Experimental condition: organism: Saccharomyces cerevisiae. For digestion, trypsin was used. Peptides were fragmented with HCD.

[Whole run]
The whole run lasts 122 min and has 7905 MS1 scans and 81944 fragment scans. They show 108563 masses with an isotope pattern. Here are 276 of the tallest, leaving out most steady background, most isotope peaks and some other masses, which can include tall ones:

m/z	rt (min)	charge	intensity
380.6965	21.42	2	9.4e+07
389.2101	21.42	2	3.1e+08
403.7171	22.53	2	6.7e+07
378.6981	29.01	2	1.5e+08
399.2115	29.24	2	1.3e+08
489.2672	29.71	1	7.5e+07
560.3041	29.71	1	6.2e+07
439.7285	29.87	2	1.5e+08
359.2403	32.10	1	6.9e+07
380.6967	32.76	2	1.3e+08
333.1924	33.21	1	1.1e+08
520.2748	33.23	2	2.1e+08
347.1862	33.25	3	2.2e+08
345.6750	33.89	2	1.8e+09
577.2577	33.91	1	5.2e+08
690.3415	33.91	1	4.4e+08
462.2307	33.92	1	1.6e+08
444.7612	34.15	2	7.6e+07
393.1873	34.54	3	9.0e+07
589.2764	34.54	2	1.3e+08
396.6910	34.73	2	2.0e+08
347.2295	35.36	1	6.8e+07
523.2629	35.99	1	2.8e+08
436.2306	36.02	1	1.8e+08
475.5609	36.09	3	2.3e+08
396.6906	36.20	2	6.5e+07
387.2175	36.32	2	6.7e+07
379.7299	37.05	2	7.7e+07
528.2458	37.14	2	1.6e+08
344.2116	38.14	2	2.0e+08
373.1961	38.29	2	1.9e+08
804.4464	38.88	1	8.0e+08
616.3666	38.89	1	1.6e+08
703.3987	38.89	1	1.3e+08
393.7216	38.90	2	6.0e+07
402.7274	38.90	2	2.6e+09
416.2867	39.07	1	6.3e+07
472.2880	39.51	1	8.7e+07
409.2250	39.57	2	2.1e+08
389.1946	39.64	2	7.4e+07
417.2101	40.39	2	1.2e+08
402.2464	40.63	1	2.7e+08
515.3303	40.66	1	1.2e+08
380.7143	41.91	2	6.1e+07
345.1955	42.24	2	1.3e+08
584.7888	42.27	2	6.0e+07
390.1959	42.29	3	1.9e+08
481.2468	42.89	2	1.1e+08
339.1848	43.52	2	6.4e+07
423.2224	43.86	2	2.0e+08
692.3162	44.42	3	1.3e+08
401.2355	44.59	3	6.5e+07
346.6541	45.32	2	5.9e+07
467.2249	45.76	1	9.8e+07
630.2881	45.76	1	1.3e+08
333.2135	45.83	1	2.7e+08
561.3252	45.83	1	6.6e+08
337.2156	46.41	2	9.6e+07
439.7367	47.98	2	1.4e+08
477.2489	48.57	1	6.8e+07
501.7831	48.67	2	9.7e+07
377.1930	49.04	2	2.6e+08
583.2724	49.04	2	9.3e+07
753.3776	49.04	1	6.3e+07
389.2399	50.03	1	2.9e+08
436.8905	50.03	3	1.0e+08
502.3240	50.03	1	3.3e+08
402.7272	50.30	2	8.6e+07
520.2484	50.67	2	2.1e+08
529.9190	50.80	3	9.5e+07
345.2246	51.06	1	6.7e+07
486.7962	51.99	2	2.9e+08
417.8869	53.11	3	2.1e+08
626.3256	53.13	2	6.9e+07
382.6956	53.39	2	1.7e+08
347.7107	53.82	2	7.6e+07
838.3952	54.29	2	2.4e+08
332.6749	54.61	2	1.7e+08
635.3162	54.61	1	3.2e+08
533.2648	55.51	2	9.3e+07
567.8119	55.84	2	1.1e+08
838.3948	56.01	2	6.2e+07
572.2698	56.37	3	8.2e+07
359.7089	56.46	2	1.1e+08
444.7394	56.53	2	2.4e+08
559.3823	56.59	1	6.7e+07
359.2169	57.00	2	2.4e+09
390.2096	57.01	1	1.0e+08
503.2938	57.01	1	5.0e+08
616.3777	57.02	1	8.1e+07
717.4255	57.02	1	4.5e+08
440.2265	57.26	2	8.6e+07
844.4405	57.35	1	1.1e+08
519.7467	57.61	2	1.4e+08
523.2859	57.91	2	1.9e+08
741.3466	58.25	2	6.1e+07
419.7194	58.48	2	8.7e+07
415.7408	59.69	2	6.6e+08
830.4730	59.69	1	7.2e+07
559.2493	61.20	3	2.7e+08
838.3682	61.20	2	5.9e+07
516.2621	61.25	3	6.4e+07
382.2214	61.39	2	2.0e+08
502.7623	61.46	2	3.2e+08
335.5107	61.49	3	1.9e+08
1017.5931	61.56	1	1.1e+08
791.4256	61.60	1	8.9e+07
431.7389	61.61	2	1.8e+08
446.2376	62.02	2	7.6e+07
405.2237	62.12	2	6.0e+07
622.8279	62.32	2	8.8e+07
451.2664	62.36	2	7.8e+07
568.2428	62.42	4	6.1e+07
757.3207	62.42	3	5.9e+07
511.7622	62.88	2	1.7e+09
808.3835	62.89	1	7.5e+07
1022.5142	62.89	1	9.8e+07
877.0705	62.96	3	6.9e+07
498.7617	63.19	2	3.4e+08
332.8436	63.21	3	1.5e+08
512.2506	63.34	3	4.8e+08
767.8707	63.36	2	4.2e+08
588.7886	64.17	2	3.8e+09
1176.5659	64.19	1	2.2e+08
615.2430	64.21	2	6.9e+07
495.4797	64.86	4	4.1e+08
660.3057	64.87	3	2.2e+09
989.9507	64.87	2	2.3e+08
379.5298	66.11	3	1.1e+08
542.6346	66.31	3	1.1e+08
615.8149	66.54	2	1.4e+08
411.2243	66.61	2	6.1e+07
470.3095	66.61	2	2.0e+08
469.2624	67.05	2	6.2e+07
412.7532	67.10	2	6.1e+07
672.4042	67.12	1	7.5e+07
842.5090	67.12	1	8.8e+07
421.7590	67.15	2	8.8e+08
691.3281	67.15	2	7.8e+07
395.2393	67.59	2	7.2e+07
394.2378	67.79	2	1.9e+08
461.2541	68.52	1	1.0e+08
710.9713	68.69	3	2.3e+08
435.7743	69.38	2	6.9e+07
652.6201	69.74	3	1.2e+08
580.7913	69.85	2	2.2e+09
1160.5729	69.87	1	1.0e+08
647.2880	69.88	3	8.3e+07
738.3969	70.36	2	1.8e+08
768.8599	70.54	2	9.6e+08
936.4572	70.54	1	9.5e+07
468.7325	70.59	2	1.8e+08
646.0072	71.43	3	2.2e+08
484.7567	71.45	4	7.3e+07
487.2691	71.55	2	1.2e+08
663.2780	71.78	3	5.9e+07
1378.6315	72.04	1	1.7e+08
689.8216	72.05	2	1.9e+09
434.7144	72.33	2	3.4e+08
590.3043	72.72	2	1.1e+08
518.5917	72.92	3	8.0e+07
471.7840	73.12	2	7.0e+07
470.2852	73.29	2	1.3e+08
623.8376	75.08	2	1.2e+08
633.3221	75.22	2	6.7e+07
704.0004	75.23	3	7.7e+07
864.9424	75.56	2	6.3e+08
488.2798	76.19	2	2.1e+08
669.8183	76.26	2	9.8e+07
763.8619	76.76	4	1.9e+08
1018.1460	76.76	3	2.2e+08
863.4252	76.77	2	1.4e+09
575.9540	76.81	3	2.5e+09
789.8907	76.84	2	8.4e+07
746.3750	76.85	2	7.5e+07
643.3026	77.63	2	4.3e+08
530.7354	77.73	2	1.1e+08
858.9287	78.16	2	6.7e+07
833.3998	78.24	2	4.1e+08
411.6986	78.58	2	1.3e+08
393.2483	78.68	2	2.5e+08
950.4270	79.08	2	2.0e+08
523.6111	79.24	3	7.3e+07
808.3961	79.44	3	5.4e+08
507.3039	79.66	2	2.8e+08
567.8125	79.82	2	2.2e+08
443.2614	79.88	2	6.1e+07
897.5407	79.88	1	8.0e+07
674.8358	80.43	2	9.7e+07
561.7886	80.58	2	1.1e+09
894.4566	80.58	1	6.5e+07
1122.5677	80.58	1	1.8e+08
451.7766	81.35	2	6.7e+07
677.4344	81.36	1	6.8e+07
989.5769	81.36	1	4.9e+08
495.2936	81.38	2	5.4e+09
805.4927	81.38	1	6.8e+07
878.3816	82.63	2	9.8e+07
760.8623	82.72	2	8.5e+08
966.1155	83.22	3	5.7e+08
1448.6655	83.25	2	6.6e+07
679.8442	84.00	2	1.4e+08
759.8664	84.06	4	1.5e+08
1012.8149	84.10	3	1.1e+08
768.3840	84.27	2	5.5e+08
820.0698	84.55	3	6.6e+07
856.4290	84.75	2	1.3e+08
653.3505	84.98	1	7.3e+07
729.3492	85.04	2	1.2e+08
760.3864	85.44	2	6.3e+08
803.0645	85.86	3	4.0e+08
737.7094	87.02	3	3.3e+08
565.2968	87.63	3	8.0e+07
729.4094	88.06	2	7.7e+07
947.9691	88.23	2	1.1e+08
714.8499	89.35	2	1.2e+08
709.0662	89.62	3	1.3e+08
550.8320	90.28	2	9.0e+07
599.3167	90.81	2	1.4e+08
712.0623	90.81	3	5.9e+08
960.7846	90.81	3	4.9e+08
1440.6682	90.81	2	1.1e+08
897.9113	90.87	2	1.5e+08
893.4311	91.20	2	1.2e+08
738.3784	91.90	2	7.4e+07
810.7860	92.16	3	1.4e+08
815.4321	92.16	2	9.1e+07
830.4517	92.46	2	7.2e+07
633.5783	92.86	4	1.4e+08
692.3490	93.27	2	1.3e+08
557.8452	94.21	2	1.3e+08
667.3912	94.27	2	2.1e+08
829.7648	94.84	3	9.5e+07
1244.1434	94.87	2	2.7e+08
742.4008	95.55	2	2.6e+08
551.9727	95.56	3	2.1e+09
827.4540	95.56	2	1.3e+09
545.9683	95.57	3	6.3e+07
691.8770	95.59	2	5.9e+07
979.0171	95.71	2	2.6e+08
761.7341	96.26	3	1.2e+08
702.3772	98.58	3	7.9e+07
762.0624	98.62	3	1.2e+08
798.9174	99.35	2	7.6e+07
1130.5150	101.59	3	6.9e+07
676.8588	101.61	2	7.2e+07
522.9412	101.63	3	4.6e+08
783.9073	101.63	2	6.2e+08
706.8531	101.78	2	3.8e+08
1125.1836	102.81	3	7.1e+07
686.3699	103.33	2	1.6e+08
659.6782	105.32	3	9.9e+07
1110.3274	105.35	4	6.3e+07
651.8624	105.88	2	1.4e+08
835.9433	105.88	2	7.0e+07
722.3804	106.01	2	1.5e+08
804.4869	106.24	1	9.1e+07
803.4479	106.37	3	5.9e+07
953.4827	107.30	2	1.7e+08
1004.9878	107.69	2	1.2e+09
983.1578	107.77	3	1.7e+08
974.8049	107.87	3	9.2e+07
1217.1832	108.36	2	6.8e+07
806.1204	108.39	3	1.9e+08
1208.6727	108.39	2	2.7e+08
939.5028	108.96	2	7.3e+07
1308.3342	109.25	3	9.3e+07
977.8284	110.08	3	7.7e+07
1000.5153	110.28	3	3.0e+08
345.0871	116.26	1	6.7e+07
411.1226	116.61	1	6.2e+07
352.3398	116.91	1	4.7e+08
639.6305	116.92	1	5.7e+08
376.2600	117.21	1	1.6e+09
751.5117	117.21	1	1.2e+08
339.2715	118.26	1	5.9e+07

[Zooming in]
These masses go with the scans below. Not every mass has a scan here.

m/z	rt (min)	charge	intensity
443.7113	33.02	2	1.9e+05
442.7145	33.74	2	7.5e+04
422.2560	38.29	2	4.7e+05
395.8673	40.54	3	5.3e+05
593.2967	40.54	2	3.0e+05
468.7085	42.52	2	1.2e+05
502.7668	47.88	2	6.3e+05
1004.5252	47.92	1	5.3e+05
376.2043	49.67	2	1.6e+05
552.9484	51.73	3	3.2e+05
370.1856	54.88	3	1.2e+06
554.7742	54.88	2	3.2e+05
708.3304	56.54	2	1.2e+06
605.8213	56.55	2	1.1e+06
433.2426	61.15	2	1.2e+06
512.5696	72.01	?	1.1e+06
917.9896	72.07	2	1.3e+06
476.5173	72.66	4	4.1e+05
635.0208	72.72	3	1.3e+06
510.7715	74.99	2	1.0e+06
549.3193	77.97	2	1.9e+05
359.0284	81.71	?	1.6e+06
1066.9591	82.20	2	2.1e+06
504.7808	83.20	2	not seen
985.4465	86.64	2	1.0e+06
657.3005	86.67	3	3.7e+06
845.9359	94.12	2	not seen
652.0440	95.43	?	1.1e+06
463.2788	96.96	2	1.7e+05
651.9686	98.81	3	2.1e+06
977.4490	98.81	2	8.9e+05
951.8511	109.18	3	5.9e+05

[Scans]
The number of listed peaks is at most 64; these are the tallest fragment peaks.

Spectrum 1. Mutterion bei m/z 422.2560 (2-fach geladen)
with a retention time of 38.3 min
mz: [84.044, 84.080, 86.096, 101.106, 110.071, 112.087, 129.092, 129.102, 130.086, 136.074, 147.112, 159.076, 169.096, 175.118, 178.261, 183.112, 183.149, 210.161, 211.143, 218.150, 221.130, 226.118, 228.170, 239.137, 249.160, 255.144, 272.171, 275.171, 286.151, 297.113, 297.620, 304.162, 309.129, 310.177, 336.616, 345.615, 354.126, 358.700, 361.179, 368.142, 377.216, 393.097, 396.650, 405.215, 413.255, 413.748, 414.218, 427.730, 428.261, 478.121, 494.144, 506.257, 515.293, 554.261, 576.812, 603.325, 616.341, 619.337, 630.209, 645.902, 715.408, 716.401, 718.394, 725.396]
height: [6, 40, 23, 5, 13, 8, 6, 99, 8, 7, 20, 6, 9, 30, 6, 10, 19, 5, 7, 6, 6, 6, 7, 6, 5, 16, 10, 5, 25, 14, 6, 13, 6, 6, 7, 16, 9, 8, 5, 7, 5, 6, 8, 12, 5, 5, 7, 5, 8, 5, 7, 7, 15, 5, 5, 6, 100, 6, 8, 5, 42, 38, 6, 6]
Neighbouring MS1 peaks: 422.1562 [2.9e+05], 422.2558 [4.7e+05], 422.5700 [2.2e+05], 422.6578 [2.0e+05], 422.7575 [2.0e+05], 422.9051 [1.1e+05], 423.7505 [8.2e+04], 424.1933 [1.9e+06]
Putative IDs: {"KVTSGVPR": "99%"}
Fragment annotation: 175.118 [y1], 272.171 [y2], 428.261 [y4], 515.293 [y5], 616.341 [y6], 715.408 [y7], 228.170 [b2], 255.144 [y2-NH3], 210.161 [b2-H2O], 211.143 [b2-NH3], 101.106 [a1], 84.080 [immonium K-NH3], 112.087 [immonium R-NH3]

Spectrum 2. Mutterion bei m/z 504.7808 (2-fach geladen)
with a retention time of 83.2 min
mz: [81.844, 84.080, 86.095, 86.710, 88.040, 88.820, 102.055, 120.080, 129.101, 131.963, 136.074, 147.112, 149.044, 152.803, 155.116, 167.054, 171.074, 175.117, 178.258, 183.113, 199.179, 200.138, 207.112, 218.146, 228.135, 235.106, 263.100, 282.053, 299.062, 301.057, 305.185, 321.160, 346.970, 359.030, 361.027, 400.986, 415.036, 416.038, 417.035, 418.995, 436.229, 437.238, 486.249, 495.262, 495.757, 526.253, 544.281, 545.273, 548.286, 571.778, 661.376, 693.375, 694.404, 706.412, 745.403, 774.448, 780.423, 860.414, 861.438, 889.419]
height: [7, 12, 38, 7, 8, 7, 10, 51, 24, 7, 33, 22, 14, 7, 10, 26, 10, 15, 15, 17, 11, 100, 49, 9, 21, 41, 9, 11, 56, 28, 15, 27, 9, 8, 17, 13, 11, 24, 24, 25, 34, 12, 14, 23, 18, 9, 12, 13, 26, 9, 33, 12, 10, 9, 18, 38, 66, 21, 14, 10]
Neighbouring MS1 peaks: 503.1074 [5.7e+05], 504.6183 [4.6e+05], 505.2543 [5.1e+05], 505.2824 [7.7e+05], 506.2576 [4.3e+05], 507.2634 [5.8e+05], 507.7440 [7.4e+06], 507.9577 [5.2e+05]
Putative IDs: {"AYLLNIC[+71.0371]K": "90%"}
Fragment annotation: 147.112 [y1], 321.160 [y2], 548.286 [y4], 661.376 [y5], 774.448 [y6], 235.106 [b2], 129.101 [y1-H2O], 207.112 [a2], 84.080 [immonium K-NH3], 86.095 [immonium L/I], 136.074 [immonium Y]

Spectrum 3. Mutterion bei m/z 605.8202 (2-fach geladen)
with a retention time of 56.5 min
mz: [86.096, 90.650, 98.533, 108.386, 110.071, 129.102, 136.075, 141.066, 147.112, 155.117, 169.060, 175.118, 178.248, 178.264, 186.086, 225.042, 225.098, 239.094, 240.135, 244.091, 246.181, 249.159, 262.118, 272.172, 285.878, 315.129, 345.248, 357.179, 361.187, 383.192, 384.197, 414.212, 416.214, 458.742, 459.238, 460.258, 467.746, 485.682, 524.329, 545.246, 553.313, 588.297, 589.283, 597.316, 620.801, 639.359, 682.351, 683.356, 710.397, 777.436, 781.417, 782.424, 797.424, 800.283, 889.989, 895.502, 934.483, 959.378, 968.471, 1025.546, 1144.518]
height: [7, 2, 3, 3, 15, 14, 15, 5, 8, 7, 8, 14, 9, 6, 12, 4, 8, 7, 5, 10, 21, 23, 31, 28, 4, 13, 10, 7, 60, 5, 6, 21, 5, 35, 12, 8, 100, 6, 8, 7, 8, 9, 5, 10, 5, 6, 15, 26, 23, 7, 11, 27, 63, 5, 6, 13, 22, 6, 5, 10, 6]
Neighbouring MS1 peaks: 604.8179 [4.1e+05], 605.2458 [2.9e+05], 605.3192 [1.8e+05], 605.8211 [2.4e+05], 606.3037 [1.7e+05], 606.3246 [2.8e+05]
Putative IDs: {"YIHSADVLHR": "99%"}
Fragment annotation: 175.118 [y1], 524.329 [y4], 639.359 [y5], 710.397 [y6], 797.424 [y7], 934.483 [y8], 467.746 [y8²⁺], 414.212 [b3], 458.742 [y8-H2O²⁺], 249.159 [a2], 225.098 [int HS], 86.096 [immonium L/I], 110.071 [immonium H], 136.075 [immonium Y]

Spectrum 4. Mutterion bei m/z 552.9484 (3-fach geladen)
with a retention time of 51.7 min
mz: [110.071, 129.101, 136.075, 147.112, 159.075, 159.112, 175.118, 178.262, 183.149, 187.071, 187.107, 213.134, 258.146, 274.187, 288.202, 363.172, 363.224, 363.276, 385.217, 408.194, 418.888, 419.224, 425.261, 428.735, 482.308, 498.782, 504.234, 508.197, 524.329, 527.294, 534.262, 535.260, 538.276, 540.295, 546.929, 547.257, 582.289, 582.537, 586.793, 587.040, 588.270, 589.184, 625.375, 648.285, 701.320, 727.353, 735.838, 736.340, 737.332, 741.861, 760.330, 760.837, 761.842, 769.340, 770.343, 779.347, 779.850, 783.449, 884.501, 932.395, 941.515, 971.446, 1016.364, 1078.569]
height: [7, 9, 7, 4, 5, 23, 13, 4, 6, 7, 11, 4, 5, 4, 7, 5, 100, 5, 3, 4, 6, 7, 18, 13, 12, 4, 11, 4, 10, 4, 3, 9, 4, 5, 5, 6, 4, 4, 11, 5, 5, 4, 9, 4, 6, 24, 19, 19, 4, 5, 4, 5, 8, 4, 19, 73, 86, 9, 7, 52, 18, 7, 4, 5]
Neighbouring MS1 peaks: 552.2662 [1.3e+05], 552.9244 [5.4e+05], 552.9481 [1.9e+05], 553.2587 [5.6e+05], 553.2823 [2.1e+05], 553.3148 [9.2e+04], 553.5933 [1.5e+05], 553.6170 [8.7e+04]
Putative IDs: {"SVTDEERDSRPPIR": "90%"}
Fragment annotation: 175.118 [y1], 288.202 [y2], 482.308 [y4], 363.224 [y6²⁺], 498.782 [y8²⁺], 187.107 [b2], 932.395 [b8], 588.270 [b10²⁺], 741.861 [b13²⁺], 727.353 [y12-NH3²⁺], 159.112 [a2]

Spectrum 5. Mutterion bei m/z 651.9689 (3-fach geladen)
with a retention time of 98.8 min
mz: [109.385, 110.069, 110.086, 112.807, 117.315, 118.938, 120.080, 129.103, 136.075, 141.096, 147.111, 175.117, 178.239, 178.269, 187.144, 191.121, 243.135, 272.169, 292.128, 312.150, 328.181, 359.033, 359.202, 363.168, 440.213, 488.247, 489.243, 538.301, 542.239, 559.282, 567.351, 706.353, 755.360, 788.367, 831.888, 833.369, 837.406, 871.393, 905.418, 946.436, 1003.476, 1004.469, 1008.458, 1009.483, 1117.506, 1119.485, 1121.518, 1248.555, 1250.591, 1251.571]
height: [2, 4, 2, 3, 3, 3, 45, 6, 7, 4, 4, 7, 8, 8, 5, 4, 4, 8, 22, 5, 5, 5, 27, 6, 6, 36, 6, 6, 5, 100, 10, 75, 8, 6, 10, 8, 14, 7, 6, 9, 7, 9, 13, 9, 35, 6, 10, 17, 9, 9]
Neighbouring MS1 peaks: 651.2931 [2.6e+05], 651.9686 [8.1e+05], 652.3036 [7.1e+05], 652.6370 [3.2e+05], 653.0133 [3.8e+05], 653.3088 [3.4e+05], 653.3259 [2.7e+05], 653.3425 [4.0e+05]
Putative IDs: {"SGFAFGHELGNMFAESPR": "99%"}
Fragment annotation: 175.117 [y1], 272.169 [y2], 359.202 [y3], 488.247 [y4], 559.282 [y5], 706.353 [y6], 837.406 [y7], 1008.458 [y9], 1250.591 [y11], 831.888 [y15²⁺], 905.418 [y16²⁺], 292.128 [b3], 363.168 [b4], 833.369 [b8], 946.436 [b9], 1003.476 [b10], 1117.506 [b11], 1248.555 [b12], 243.135 [int EL], 110.069 [immonium H], 120.080 [immonium F]

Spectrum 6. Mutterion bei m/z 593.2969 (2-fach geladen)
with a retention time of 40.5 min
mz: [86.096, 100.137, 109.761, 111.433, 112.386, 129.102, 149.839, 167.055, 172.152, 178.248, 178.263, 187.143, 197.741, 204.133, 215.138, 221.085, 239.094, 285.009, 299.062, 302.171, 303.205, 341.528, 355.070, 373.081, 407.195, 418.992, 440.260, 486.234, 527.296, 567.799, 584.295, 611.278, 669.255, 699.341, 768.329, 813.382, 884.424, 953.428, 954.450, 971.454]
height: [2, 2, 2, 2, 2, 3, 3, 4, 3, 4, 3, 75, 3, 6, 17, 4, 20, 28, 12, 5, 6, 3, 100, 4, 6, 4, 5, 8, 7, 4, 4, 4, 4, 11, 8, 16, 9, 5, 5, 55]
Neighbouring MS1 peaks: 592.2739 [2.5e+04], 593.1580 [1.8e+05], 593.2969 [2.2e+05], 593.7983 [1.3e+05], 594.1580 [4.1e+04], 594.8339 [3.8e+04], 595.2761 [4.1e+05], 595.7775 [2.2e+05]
Putative IDs: {"TISANGDSHVGK": "99%"}
Fragment annotation: 204.133 [y2], 303.205 [y3], 440.260 [y4], 527.296 [y5], 699.341 [y7], 813.382 [y8], 407.195 [y8²⁺], 884.424 [y9], 971.454 [y10], 486.234 [y10²⁺], 215.138 [b2], 302.171 [b3], 129.102 [y1-H2O], 953.428 [y10-H2O], 187.143 [a2], 584.295 [parent-H2O²⁺], 86.096 [immonium L/I]

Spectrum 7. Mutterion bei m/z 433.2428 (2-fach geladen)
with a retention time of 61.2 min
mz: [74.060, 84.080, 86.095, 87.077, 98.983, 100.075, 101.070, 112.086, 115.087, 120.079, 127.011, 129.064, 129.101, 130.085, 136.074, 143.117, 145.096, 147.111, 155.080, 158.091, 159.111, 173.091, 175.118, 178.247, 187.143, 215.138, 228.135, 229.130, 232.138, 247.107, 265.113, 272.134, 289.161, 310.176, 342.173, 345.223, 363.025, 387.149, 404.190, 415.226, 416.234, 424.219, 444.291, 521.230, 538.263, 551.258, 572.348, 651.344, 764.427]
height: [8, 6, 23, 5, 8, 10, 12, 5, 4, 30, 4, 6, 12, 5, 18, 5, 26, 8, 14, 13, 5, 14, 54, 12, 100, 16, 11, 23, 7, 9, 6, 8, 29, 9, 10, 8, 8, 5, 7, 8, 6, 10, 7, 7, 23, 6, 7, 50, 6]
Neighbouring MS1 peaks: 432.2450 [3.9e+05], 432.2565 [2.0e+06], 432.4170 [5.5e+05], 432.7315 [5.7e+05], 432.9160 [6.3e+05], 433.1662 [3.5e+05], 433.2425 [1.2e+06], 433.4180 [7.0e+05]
Putative IDs: {"TLINNYK": "99%"}
Fragment annotation: 147.111 [y1], 310.176 [y2], 424.219 [y3], 538.263 [y4], 651.344 [y5], 764.427 [y6], 215.138 [b2], 129.101 [y1-H2O], 130.085 [y1-NH3], 521.230 [y4-NH3], 74.060 [a1], 187.143 [a2], 228.135 [int IN], 84.080 [immonium K-NH3], 86.095 [immonium L/I], 136.074 [immonium Y]

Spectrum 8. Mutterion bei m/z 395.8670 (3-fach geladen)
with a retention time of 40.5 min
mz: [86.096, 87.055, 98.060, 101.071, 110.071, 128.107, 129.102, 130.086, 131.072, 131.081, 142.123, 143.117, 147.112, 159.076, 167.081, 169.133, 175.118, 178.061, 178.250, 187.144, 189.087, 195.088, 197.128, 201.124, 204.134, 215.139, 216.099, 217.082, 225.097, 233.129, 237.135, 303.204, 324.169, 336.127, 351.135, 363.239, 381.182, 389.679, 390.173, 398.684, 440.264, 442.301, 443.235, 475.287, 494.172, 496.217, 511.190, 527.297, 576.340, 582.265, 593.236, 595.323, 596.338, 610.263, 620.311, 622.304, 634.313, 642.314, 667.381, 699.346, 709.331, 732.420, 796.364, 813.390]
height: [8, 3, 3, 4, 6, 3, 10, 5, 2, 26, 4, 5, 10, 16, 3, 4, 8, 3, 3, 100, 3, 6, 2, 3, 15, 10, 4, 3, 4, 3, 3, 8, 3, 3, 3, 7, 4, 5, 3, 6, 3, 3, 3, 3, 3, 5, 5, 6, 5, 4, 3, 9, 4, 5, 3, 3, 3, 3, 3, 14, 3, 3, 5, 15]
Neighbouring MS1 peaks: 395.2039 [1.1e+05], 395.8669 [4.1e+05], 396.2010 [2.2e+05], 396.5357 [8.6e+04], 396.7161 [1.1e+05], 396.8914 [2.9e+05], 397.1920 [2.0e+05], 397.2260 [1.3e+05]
Same neutral mass as scan 6, in a different charge state and at about the same time. Shared peaks include scan 6's b2, y2, y3, y4, y5, y7 and y8.
Putative IDs: {"TISANGDSHVGK": "99%"}
Fragment annotation: 147.112 [y1], 204.134 [y2], 303.204 [y3], 440.264 [y4], 527.297 [y5], 642.314 [y6], 699.346 [y7], 813.390 [y8], 215.139 [b2], 129.102 [y1-H2O], 130.086 [y1-NH3], 796.364 [y8-NH3], 398.684 [y8-NH3²⁺], 197.128 [b2-H2O], 187.144 [a2], 131.081 [int SA-CO], 159.076 [int SA], 201.124 [int IS], 225.097 [int SH], 237.135 [int HV], 324.169 [int SHV], 86.096 [immonium L/I], 87.055 [immonium N], 110.071 [immonium H]

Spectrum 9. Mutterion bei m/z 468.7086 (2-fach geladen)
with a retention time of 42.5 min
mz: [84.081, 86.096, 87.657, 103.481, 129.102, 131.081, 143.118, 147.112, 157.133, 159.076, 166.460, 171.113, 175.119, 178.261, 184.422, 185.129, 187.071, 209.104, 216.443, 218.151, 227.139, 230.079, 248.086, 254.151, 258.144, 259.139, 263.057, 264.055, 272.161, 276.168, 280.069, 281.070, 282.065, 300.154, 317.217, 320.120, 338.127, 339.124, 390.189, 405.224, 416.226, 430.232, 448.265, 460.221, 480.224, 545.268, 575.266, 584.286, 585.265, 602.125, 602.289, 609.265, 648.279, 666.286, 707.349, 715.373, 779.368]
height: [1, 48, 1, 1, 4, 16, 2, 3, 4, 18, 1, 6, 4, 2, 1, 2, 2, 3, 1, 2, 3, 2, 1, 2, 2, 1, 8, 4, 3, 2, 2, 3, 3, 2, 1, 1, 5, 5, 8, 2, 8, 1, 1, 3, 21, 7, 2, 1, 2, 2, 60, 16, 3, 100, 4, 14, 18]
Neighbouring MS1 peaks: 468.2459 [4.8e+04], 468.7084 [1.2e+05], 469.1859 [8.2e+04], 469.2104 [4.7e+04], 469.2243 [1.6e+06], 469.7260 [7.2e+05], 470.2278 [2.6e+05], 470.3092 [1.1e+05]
Putative IDs: {"NDDGSMVAK": "70%"}
Fragment annotation: 147.112 [y1], 218.151 [y2], 317.217 [y3], 448.265 [y4], 707.349 [y7], 230.079 [b2], 129.102 [y1-H2O], 259.139 [y5-H2O²⁺], 84.081 [immonium K-NH3]

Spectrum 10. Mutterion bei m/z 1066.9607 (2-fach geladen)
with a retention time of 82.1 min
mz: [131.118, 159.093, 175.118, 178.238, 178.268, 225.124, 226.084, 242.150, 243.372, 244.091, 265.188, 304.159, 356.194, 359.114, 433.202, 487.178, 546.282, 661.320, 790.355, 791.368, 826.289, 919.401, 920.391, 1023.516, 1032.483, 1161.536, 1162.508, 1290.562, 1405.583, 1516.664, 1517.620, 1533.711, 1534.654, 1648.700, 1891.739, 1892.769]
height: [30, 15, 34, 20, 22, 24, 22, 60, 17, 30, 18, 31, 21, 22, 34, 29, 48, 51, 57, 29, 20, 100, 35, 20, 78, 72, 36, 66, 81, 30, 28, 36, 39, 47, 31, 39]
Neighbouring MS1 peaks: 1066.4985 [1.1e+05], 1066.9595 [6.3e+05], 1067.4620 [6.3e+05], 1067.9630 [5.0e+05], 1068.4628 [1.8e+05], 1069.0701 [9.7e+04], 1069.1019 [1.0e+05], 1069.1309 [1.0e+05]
Putative IDs: {"IQNEDQDEELEEDLEER": "99%"}
Fragment annotation: 175.118 [y1], 304.159 [y2], 433.202 [y3], 546.282 [y4], 661.320 [y5], 790.355 [y6], 919.401 [y7], 1032.483 [y8], 1161.536 [y9], 1290.562 [y10], 1405.583 [y11], 1648.700 [y13], 1891.739 [y15], 242.150 [b2], 356.194 [b3], 225.124 [b2-NH3], 244.091 [int NE], 487.178 [int QNED]

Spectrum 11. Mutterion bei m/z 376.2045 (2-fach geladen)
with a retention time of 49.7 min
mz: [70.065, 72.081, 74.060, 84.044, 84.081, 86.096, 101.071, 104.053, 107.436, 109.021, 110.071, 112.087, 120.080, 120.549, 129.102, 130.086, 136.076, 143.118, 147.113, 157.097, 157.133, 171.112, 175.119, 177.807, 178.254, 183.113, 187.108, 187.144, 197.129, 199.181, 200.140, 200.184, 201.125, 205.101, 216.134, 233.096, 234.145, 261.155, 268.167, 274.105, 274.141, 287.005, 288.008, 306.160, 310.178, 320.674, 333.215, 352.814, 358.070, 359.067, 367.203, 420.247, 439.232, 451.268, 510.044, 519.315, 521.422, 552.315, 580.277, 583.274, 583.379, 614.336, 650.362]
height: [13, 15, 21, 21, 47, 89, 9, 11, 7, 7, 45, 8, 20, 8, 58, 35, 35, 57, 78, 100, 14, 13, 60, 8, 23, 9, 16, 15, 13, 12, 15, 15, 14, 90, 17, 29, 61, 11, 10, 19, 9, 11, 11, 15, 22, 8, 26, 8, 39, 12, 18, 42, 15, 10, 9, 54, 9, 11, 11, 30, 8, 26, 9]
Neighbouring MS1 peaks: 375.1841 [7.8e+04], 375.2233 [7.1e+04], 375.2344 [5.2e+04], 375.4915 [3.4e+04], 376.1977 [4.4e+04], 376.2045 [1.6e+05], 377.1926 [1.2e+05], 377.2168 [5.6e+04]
Putative IDs: {"TMVSVSK": "99%"}
Fragment annotation: 147.113 [y1], 234.145 [y2], 333.215 [y3], 420.247 [y4], 519.315 [y5], 650.362 [y6], 233.096 [b2], 129.102 [y1-H2O], 130.086 [y1-NH3], 216.134 [y2-H2O], 74.060 [a1], 205.101 [a2], 367.203 [parent-H2O²⁺], 274.141 [int SVS], 72.081 [immonium V], 84.081 [immonium K-NH3], 104.053 [immonium M]

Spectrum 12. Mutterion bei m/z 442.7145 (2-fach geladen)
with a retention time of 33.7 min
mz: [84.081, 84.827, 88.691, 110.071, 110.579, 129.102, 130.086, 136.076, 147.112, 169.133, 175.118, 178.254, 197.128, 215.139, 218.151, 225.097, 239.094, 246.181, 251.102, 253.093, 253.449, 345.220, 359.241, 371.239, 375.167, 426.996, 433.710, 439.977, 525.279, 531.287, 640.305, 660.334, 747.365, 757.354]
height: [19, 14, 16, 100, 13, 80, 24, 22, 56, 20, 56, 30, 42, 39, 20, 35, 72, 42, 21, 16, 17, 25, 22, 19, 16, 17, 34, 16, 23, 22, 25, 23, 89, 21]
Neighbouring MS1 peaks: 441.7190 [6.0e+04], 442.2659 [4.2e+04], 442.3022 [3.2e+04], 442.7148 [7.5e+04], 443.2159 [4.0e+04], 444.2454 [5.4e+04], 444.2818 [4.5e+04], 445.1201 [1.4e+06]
Putative IDs: {"HSEADAVR": "98%"}
Fragment annotation: 175.118 [y1], 345.220 [y3], 531.287 [y5], 660.334 [y6], 747.365 [y7], 225.097 [b2], 433.710 [parent-H2O²⁺], 110.071 [immonium H]

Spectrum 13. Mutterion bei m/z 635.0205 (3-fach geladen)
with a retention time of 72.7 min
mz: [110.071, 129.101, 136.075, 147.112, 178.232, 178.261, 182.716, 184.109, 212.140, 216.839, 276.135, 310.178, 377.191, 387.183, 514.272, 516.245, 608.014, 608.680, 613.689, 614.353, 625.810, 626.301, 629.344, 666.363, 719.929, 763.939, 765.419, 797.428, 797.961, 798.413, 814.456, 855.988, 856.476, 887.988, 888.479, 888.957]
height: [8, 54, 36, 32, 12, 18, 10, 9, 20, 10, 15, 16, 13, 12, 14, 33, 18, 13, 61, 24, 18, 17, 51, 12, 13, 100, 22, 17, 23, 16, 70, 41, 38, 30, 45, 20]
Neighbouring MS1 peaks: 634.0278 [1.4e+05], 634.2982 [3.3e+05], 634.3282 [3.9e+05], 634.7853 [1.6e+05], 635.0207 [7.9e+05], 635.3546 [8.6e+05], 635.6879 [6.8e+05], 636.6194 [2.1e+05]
Putative IDs: {"KM(+15.99)TPALNRPVLLENYK": "90%"}
Fragment annotation: 147.112 [y1], 310.178 [y2], 763.939 [y13²⁺], 814.456 [y14²⁺], 887.988 [y15²⁺], 276.135 [b2], 377.191 [b3], 797.428 [b14²⁺], 129.101 [y1-H2O], 614.353 [y10-H2O²⁺], 212.140 [b2-CH4SO], 613.689 [parent-CH4SO³⁺], 629.344 [parent-NH3³⁺], 136.075 [immonium Y]

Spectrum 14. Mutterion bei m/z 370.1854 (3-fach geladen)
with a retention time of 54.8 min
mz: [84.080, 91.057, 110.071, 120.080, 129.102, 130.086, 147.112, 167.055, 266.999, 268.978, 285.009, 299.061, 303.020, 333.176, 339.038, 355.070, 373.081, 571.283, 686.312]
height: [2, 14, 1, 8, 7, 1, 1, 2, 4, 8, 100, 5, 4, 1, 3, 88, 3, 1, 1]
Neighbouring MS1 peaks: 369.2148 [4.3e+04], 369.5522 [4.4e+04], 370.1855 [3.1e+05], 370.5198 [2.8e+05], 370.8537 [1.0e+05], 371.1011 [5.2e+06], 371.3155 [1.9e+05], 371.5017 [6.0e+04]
Putative IDs: {"FKFDTHGEK": "90%"}
Fragment annotation: 147.112 [y1], 333.176 [y3], 571.283 [y5], 686.312 [y6], 129.102 [y1-H2O], 130.086 [y1-NH3], 84.080 [immonium K-NH3], 110.071 [immonium H], 120.080 [immonium F]

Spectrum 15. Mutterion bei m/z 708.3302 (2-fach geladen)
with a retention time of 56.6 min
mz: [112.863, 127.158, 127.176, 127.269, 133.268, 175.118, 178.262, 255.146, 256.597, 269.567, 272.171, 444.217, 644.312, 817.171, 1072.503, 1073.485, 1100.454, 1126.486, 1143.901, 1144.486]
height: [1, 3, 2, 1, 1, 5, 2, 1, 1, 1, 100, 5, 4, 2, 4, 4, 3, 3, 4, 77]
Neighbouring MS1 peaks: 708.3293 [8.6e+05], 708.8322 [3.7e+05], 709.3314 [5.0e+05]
Putative IDs: no peptide assigned

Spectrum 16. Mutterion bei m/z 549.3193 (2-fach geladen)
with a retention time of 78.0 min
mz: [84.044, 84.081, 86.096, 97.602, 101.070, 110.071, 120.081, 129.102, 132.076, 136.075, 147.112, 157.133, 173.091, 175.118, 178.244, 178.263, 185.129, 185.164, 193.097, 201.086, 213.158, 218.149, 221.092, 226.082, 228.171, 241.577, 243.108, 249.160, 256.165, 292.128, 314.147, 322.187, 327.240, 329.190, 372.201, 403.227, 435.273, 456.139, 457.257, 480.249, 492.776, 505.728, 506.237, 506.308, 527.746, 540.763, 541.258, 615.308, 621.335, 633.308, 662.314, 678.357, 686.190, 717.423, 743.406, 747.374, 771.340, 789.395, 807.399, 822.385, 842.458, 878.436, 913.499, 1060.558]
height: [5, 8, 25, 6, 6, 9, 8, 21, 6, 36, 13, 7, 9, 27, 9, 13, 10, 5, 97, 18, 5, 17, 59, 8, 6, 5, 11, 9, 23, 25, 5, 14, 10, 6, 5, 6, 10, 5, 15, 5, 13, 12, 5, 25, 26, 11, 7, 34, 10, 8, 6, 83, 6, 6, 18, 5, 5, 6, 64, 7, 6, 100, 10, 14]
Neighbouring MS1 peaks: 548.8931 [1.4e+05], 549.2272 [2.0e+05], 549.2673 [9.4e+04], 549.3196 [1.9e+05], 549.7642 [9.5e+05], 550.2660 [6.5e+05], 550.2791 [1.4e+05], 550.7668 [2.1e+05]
Putative IDs: {"LAAVKPDVER": "99%"}
Fragment annotation: 175.118 [y1], 403.227 [y3], 615.308 [y5], 743.406 [y6], 372.201 [y6²⁺], 842.458 [y7], 913.499 [y8], 457.257 [y8²⁺], 492.776 [y9²⁺], 185.129 [b2], 256.165 [b3], 157.133 [a2], 228.171 [a3], 84.044 [immonium E-H2O], 84.081 [immonium K-NH3], 86.096 [immonium L/I]

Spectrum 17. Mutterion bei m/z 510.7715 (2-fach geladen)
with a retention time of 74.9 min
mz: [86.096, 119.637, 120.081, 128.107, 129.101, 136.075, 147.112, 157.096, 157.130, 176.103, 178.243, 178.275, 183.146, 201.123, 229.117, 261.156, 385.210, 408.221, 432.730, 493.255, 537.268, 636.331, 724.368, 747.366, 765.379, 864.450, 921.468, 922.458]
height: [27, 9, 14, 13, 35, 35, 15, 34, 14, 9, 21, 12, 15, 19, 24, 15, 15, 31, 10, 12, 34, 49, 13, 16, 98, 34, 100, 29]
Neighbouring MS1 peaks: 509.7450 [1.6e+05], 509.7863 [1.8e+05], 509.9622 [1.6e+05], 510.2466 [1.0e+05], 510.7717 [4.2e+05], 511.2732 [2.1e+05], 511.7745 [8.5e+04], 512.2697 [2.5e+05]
Putative IDs: {"VGVEVEFGGK": "99%"}
Fragment annotation: 147.112 [y1], 261.156 [y3], 408.221 [y4], 537.268 [y5], 636.331 [y6], 765.379 [y7], 864.450 [y8], 432.730 [y8²⁺], 921.468 [y9], 157.096 [b2], 385.210 [b4], 747.366 [y7-H2O], 129.101 [a2], 201.123 [int VE-CO], 229.117 [int VE], 120.081 [immonium F]

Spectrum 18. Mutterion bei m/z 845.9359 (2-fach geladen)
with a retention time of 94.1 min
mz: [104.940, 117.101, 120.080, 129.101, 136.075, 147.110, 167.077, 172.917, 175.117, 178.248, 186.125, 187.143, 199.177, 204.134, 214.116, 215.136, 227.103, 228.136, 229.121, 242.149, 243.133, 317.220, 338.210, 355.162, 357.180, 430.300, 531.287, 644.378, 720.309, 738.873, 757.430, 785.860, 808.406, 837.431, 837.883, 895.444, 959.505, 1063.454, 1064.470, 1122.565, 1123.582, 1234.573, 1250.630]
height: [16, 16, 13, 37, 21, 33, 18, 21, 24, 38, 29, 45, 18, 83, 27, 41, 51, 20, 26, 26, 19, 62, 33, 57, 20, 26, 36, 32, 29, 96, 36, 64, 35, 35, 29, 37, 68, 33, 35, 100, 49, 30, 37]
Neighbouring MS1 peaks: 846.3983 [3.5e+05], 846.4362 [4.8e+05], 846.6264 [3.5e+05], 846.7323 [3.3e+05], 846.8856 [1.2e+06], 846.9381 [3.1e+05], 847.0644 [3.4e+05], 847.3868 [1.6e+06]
Putative IDs: {"TLPEQYSDILLNER": "99%"}
Fragment annotation: 175.117 [y1], 531.287 [y4], 644.378 [y5], 959.505 [y8], 1122.565 [y9], 1250.630 [y10], 738.873 [y12²⁺], 215.136 [b2], 187.143 [a2], 837.431 [parent-NH3²⁺], 136.075 [immonium Y]

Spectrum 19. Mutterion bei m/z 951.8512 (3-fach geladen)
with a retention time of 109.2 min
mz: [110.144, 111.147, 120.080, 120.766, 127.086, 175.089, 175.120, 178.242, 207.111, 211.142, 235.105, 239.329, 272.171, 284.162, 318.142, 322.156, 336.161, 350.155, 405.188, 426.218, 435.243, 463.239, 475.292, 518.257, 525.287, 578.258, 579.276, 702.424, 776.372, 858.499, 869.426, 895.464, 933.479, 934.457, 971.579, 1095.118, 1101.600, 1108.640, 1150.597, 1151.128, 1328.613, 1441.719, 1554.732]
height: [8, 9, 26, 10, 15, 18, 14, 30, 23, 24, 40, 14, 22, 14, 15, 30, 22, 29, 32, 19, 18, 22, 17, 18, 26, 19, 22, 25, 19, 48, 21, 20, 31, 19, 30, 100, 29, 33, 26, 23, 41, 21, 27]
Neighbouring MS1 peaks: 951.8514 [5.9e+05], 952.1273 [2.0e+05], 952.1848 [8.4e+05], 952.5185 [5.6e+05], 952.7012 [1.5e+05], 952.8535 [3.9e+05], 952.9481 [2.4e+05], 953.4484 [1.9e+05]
Putative IDs: {"SFTSLEPLLNSSLQDLHIGVLNIQSK": "90%"}
Fragment annotation: 475.292 [y4], 702.424 [y6], 858.499 [y8], 971.579 [y9], 1108.640 [y10], 1095.118 [y20²⁺], 235.105 [b2], 336.161 [b3], 1151.128 [y21-NH3²⁺], 318.142 [b3-H2O], 518.257 [b5-H2O], 933.479 [b17-NH3²⁺], 207.111 [a2], 211.142 [int PL], 120.080 [immonium F]

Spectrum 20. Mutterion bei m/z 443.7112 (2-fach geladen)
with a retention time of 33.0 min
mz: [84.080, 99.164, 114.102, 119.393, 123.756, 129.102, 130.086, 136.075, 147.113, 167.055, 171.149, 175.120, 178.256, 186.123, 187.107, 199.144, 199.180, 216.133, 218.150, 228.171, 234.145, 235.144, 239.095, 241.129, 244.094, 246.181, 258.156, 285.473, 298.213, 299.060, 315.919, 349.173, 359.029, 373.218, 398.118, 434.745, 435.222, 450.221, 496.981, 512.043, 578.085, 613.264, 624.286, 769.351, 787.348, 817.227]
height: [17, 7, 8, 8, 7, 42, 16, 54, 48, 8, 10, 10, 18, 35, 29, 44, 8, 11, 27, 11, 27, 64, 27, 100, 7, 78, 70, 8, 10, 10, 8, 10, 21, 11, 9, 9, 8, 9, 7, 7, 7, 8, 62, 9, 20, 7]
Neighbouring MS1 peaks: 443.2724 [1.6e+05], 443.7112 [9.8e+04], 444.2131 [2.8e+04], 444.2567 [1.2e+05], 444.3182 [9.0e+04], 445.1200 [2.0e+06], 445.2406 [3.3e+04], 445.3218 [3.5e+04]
Putative IDs: {"VYSSTDSK": "99%"}
Fragment annotation: 147.113 [y1], 234.145 [y2], 349.173 [y3], 450.221 [y4], 624.286 [y6], 787.348 [y7], 129.102 [y1-H2O], 130.086 [y1-NH3], 216.133 [y2-H2O], 235.144 [a2], 84.080 [immonium K-NH3], 136.075 [immonium Y]

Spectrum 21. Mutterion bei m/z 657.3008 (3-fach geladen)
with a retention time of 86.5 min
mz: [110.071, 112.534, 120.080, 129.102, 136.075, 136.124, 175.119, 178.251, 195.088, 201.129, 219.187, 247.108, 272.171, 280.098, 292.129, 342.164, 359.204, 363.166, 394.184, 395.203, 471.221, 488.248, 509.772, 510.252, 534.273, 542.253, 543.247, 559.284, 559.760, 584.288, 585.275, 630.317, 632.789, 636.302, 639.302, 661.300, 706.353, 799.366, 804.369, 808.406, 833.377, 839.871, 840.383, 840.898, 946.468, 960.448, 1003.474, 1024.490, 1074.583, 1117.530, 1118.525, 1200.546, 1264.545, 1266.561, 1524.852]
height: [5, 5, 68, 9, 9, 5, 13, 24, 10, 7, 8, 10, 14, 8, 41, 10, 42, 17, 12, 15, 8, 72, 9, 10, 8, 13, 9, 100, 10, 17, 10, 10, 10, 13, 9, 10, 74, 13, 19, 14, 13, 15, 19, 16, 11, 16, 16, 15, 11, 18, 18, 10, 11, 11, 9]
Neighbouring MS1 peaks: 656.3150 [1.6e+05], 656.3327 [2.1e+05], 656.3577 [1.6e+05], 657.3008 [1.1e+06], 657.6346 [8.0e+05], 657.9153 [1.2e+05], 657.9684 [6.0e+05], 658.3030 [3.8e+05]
Against scan 5, the neutral mass is about 16.00 Da heavier. Recurring here: that scan's b4, b10, y1, y2, y3, y4, y5 and y6. Shifted by that mass: scan 5's b12 to 1264.545.
Putative IDs: {"SGFAFGHELGNM(+15.99)FAESPR": "99%"}
Fragment annotation: 175.119 [y1], 272.171 [y2], 359.204 [y3], 488.248 [y4], 559.284 [y5], 706.353 [y6], 804.369 [y14²⁺], 292.129 [b3], 363.166 [b4], 1003.474 [b10], 1264.545 [b12], 471.221 [y4-NH3], 542.253 [y5-NH3], 960.448 [y9-CH4SO], 1200.546 [b12-CH4SO], 195.088 [int GH], 110.071 [immonium H], 120.080 [immonium F]

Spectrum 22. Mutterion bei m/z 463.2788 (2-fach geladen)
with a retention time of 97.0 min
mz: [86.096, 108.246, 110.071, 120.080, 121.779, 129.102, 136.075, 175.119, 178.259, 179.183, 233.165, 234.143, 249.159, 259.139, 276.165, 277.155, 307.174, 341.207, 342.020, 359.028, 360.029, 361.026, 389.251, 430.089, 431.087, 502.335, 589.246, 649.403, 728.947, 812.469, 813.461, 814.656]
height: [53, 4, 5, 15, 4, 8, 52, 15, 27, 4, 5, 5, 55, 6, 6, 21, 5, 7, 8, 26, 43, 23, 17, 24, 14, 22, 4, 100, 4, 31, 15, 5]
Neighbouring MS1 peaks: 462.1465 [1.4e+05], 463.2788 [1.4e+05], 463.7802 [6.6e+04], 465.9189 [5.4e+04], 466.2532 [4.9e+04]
Putative IDs: {"IYFLLTR": "95%"}
Fragment annotation: 175.119 [y1], 276.165 [y2], 389.251 [y3], 502.335 [y4], 649.403 [y5], 812.469 [y6], 277.155 [b2], 259.139 [y2-NH3], 249.159 [a2], 86.096 [immonium L/I], 120.080 [immonium F], 136.075 [immonium Y]

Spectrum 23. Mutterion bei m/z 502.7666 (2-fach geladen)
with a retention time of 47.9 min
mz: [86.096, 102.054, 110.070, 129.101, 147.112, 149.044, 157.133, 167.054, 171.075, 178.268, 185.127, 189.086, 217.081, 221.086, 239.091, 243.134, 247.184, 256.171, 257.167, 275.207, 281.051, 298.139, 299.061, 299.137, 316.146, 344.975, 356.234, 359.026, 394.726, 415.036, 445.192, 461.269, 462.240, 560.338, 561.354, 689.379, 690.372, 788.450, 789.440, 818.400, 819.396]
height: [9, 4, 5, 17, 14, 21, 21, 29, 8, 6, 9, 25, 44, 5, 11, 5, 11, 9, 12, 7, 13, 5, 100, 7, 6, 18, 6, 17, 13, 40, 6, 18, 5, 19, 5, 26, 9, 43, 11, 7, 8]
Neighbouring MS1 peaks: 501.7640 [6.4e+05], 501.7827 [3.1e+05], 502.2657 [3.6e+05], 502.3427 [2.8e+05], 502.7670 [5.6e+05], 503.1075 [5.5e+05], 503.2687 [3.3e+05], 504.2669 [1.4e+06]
Putative IDs: {"SEVEVGEKK": "99%"}
Fragment annotation: 147.112 [y1], 275.207 [y2], 461.269 [y4], 560.338 [y5], 689.379 [y6], 788.450 [y7], 394.726 [y7²⁺], 217.081 [b2], 316.146 [b3], 445.192 [b4], 129.101 [y1-H2O], 298.139 [b3-H2O], 189.086 [a2], 102.054 [immonium E]

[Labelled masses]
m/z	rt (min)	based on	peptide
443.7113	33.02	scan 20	VYSSTDSK
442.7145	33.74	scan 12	HSEADAVR
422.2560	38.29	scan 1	KVTSGVPR
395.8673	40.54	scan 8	TISANGDSHVGK
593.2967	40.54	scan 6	TISANGDSHVGK
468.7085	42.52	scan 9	NDDGSMVAK (uncertain)
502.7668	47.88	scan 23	SEVEVGEKK
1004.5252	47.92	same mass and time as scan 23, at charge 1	SEVEVGEKK
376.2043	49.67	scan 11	TMVSVSK
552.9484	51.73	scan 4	SVTDEERDSRPPIR
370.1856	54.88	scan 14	FKFDTHGEK
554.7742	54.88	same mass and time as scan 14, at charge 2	FKFDTHGEK
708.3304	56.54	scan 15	no label
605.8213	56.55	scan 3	YIHSADVLHR
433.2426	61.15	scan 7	TLINNYK
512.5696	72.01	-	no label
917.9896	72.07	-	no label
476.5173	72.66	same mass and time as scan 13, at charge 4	KM(+15.99)TPALNRPVLLENYK
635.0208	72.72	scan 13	KM(+15.99)TPALNRPVLLENYK
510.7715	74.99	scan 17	VGVEVEFGGK
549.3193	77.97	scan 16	LAAVKPDVER
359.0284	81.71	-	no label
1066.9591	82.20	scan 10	IQNEDQDEELEEDLEER
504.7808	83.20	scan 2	AYLLNIC[+71.0371]K
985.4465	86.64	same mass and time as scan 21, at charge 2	SGFAFGHELGNM(+15.99)FAESPR
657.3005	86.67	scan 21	SGFAFGHELGNM(+15.99)FAESPR
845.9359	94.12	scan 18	TLPEQYSDILLNER
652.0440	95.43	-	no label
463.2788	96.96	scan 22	IYFLLTR
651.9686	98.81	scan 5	SGFAFGHELGNMFAESPR
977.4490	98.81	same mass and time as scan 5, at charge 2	SGFAFGHELGNMFAESPR
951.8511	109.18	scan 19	SFTSLEPLLNSSLQDLHIGVLNIQSK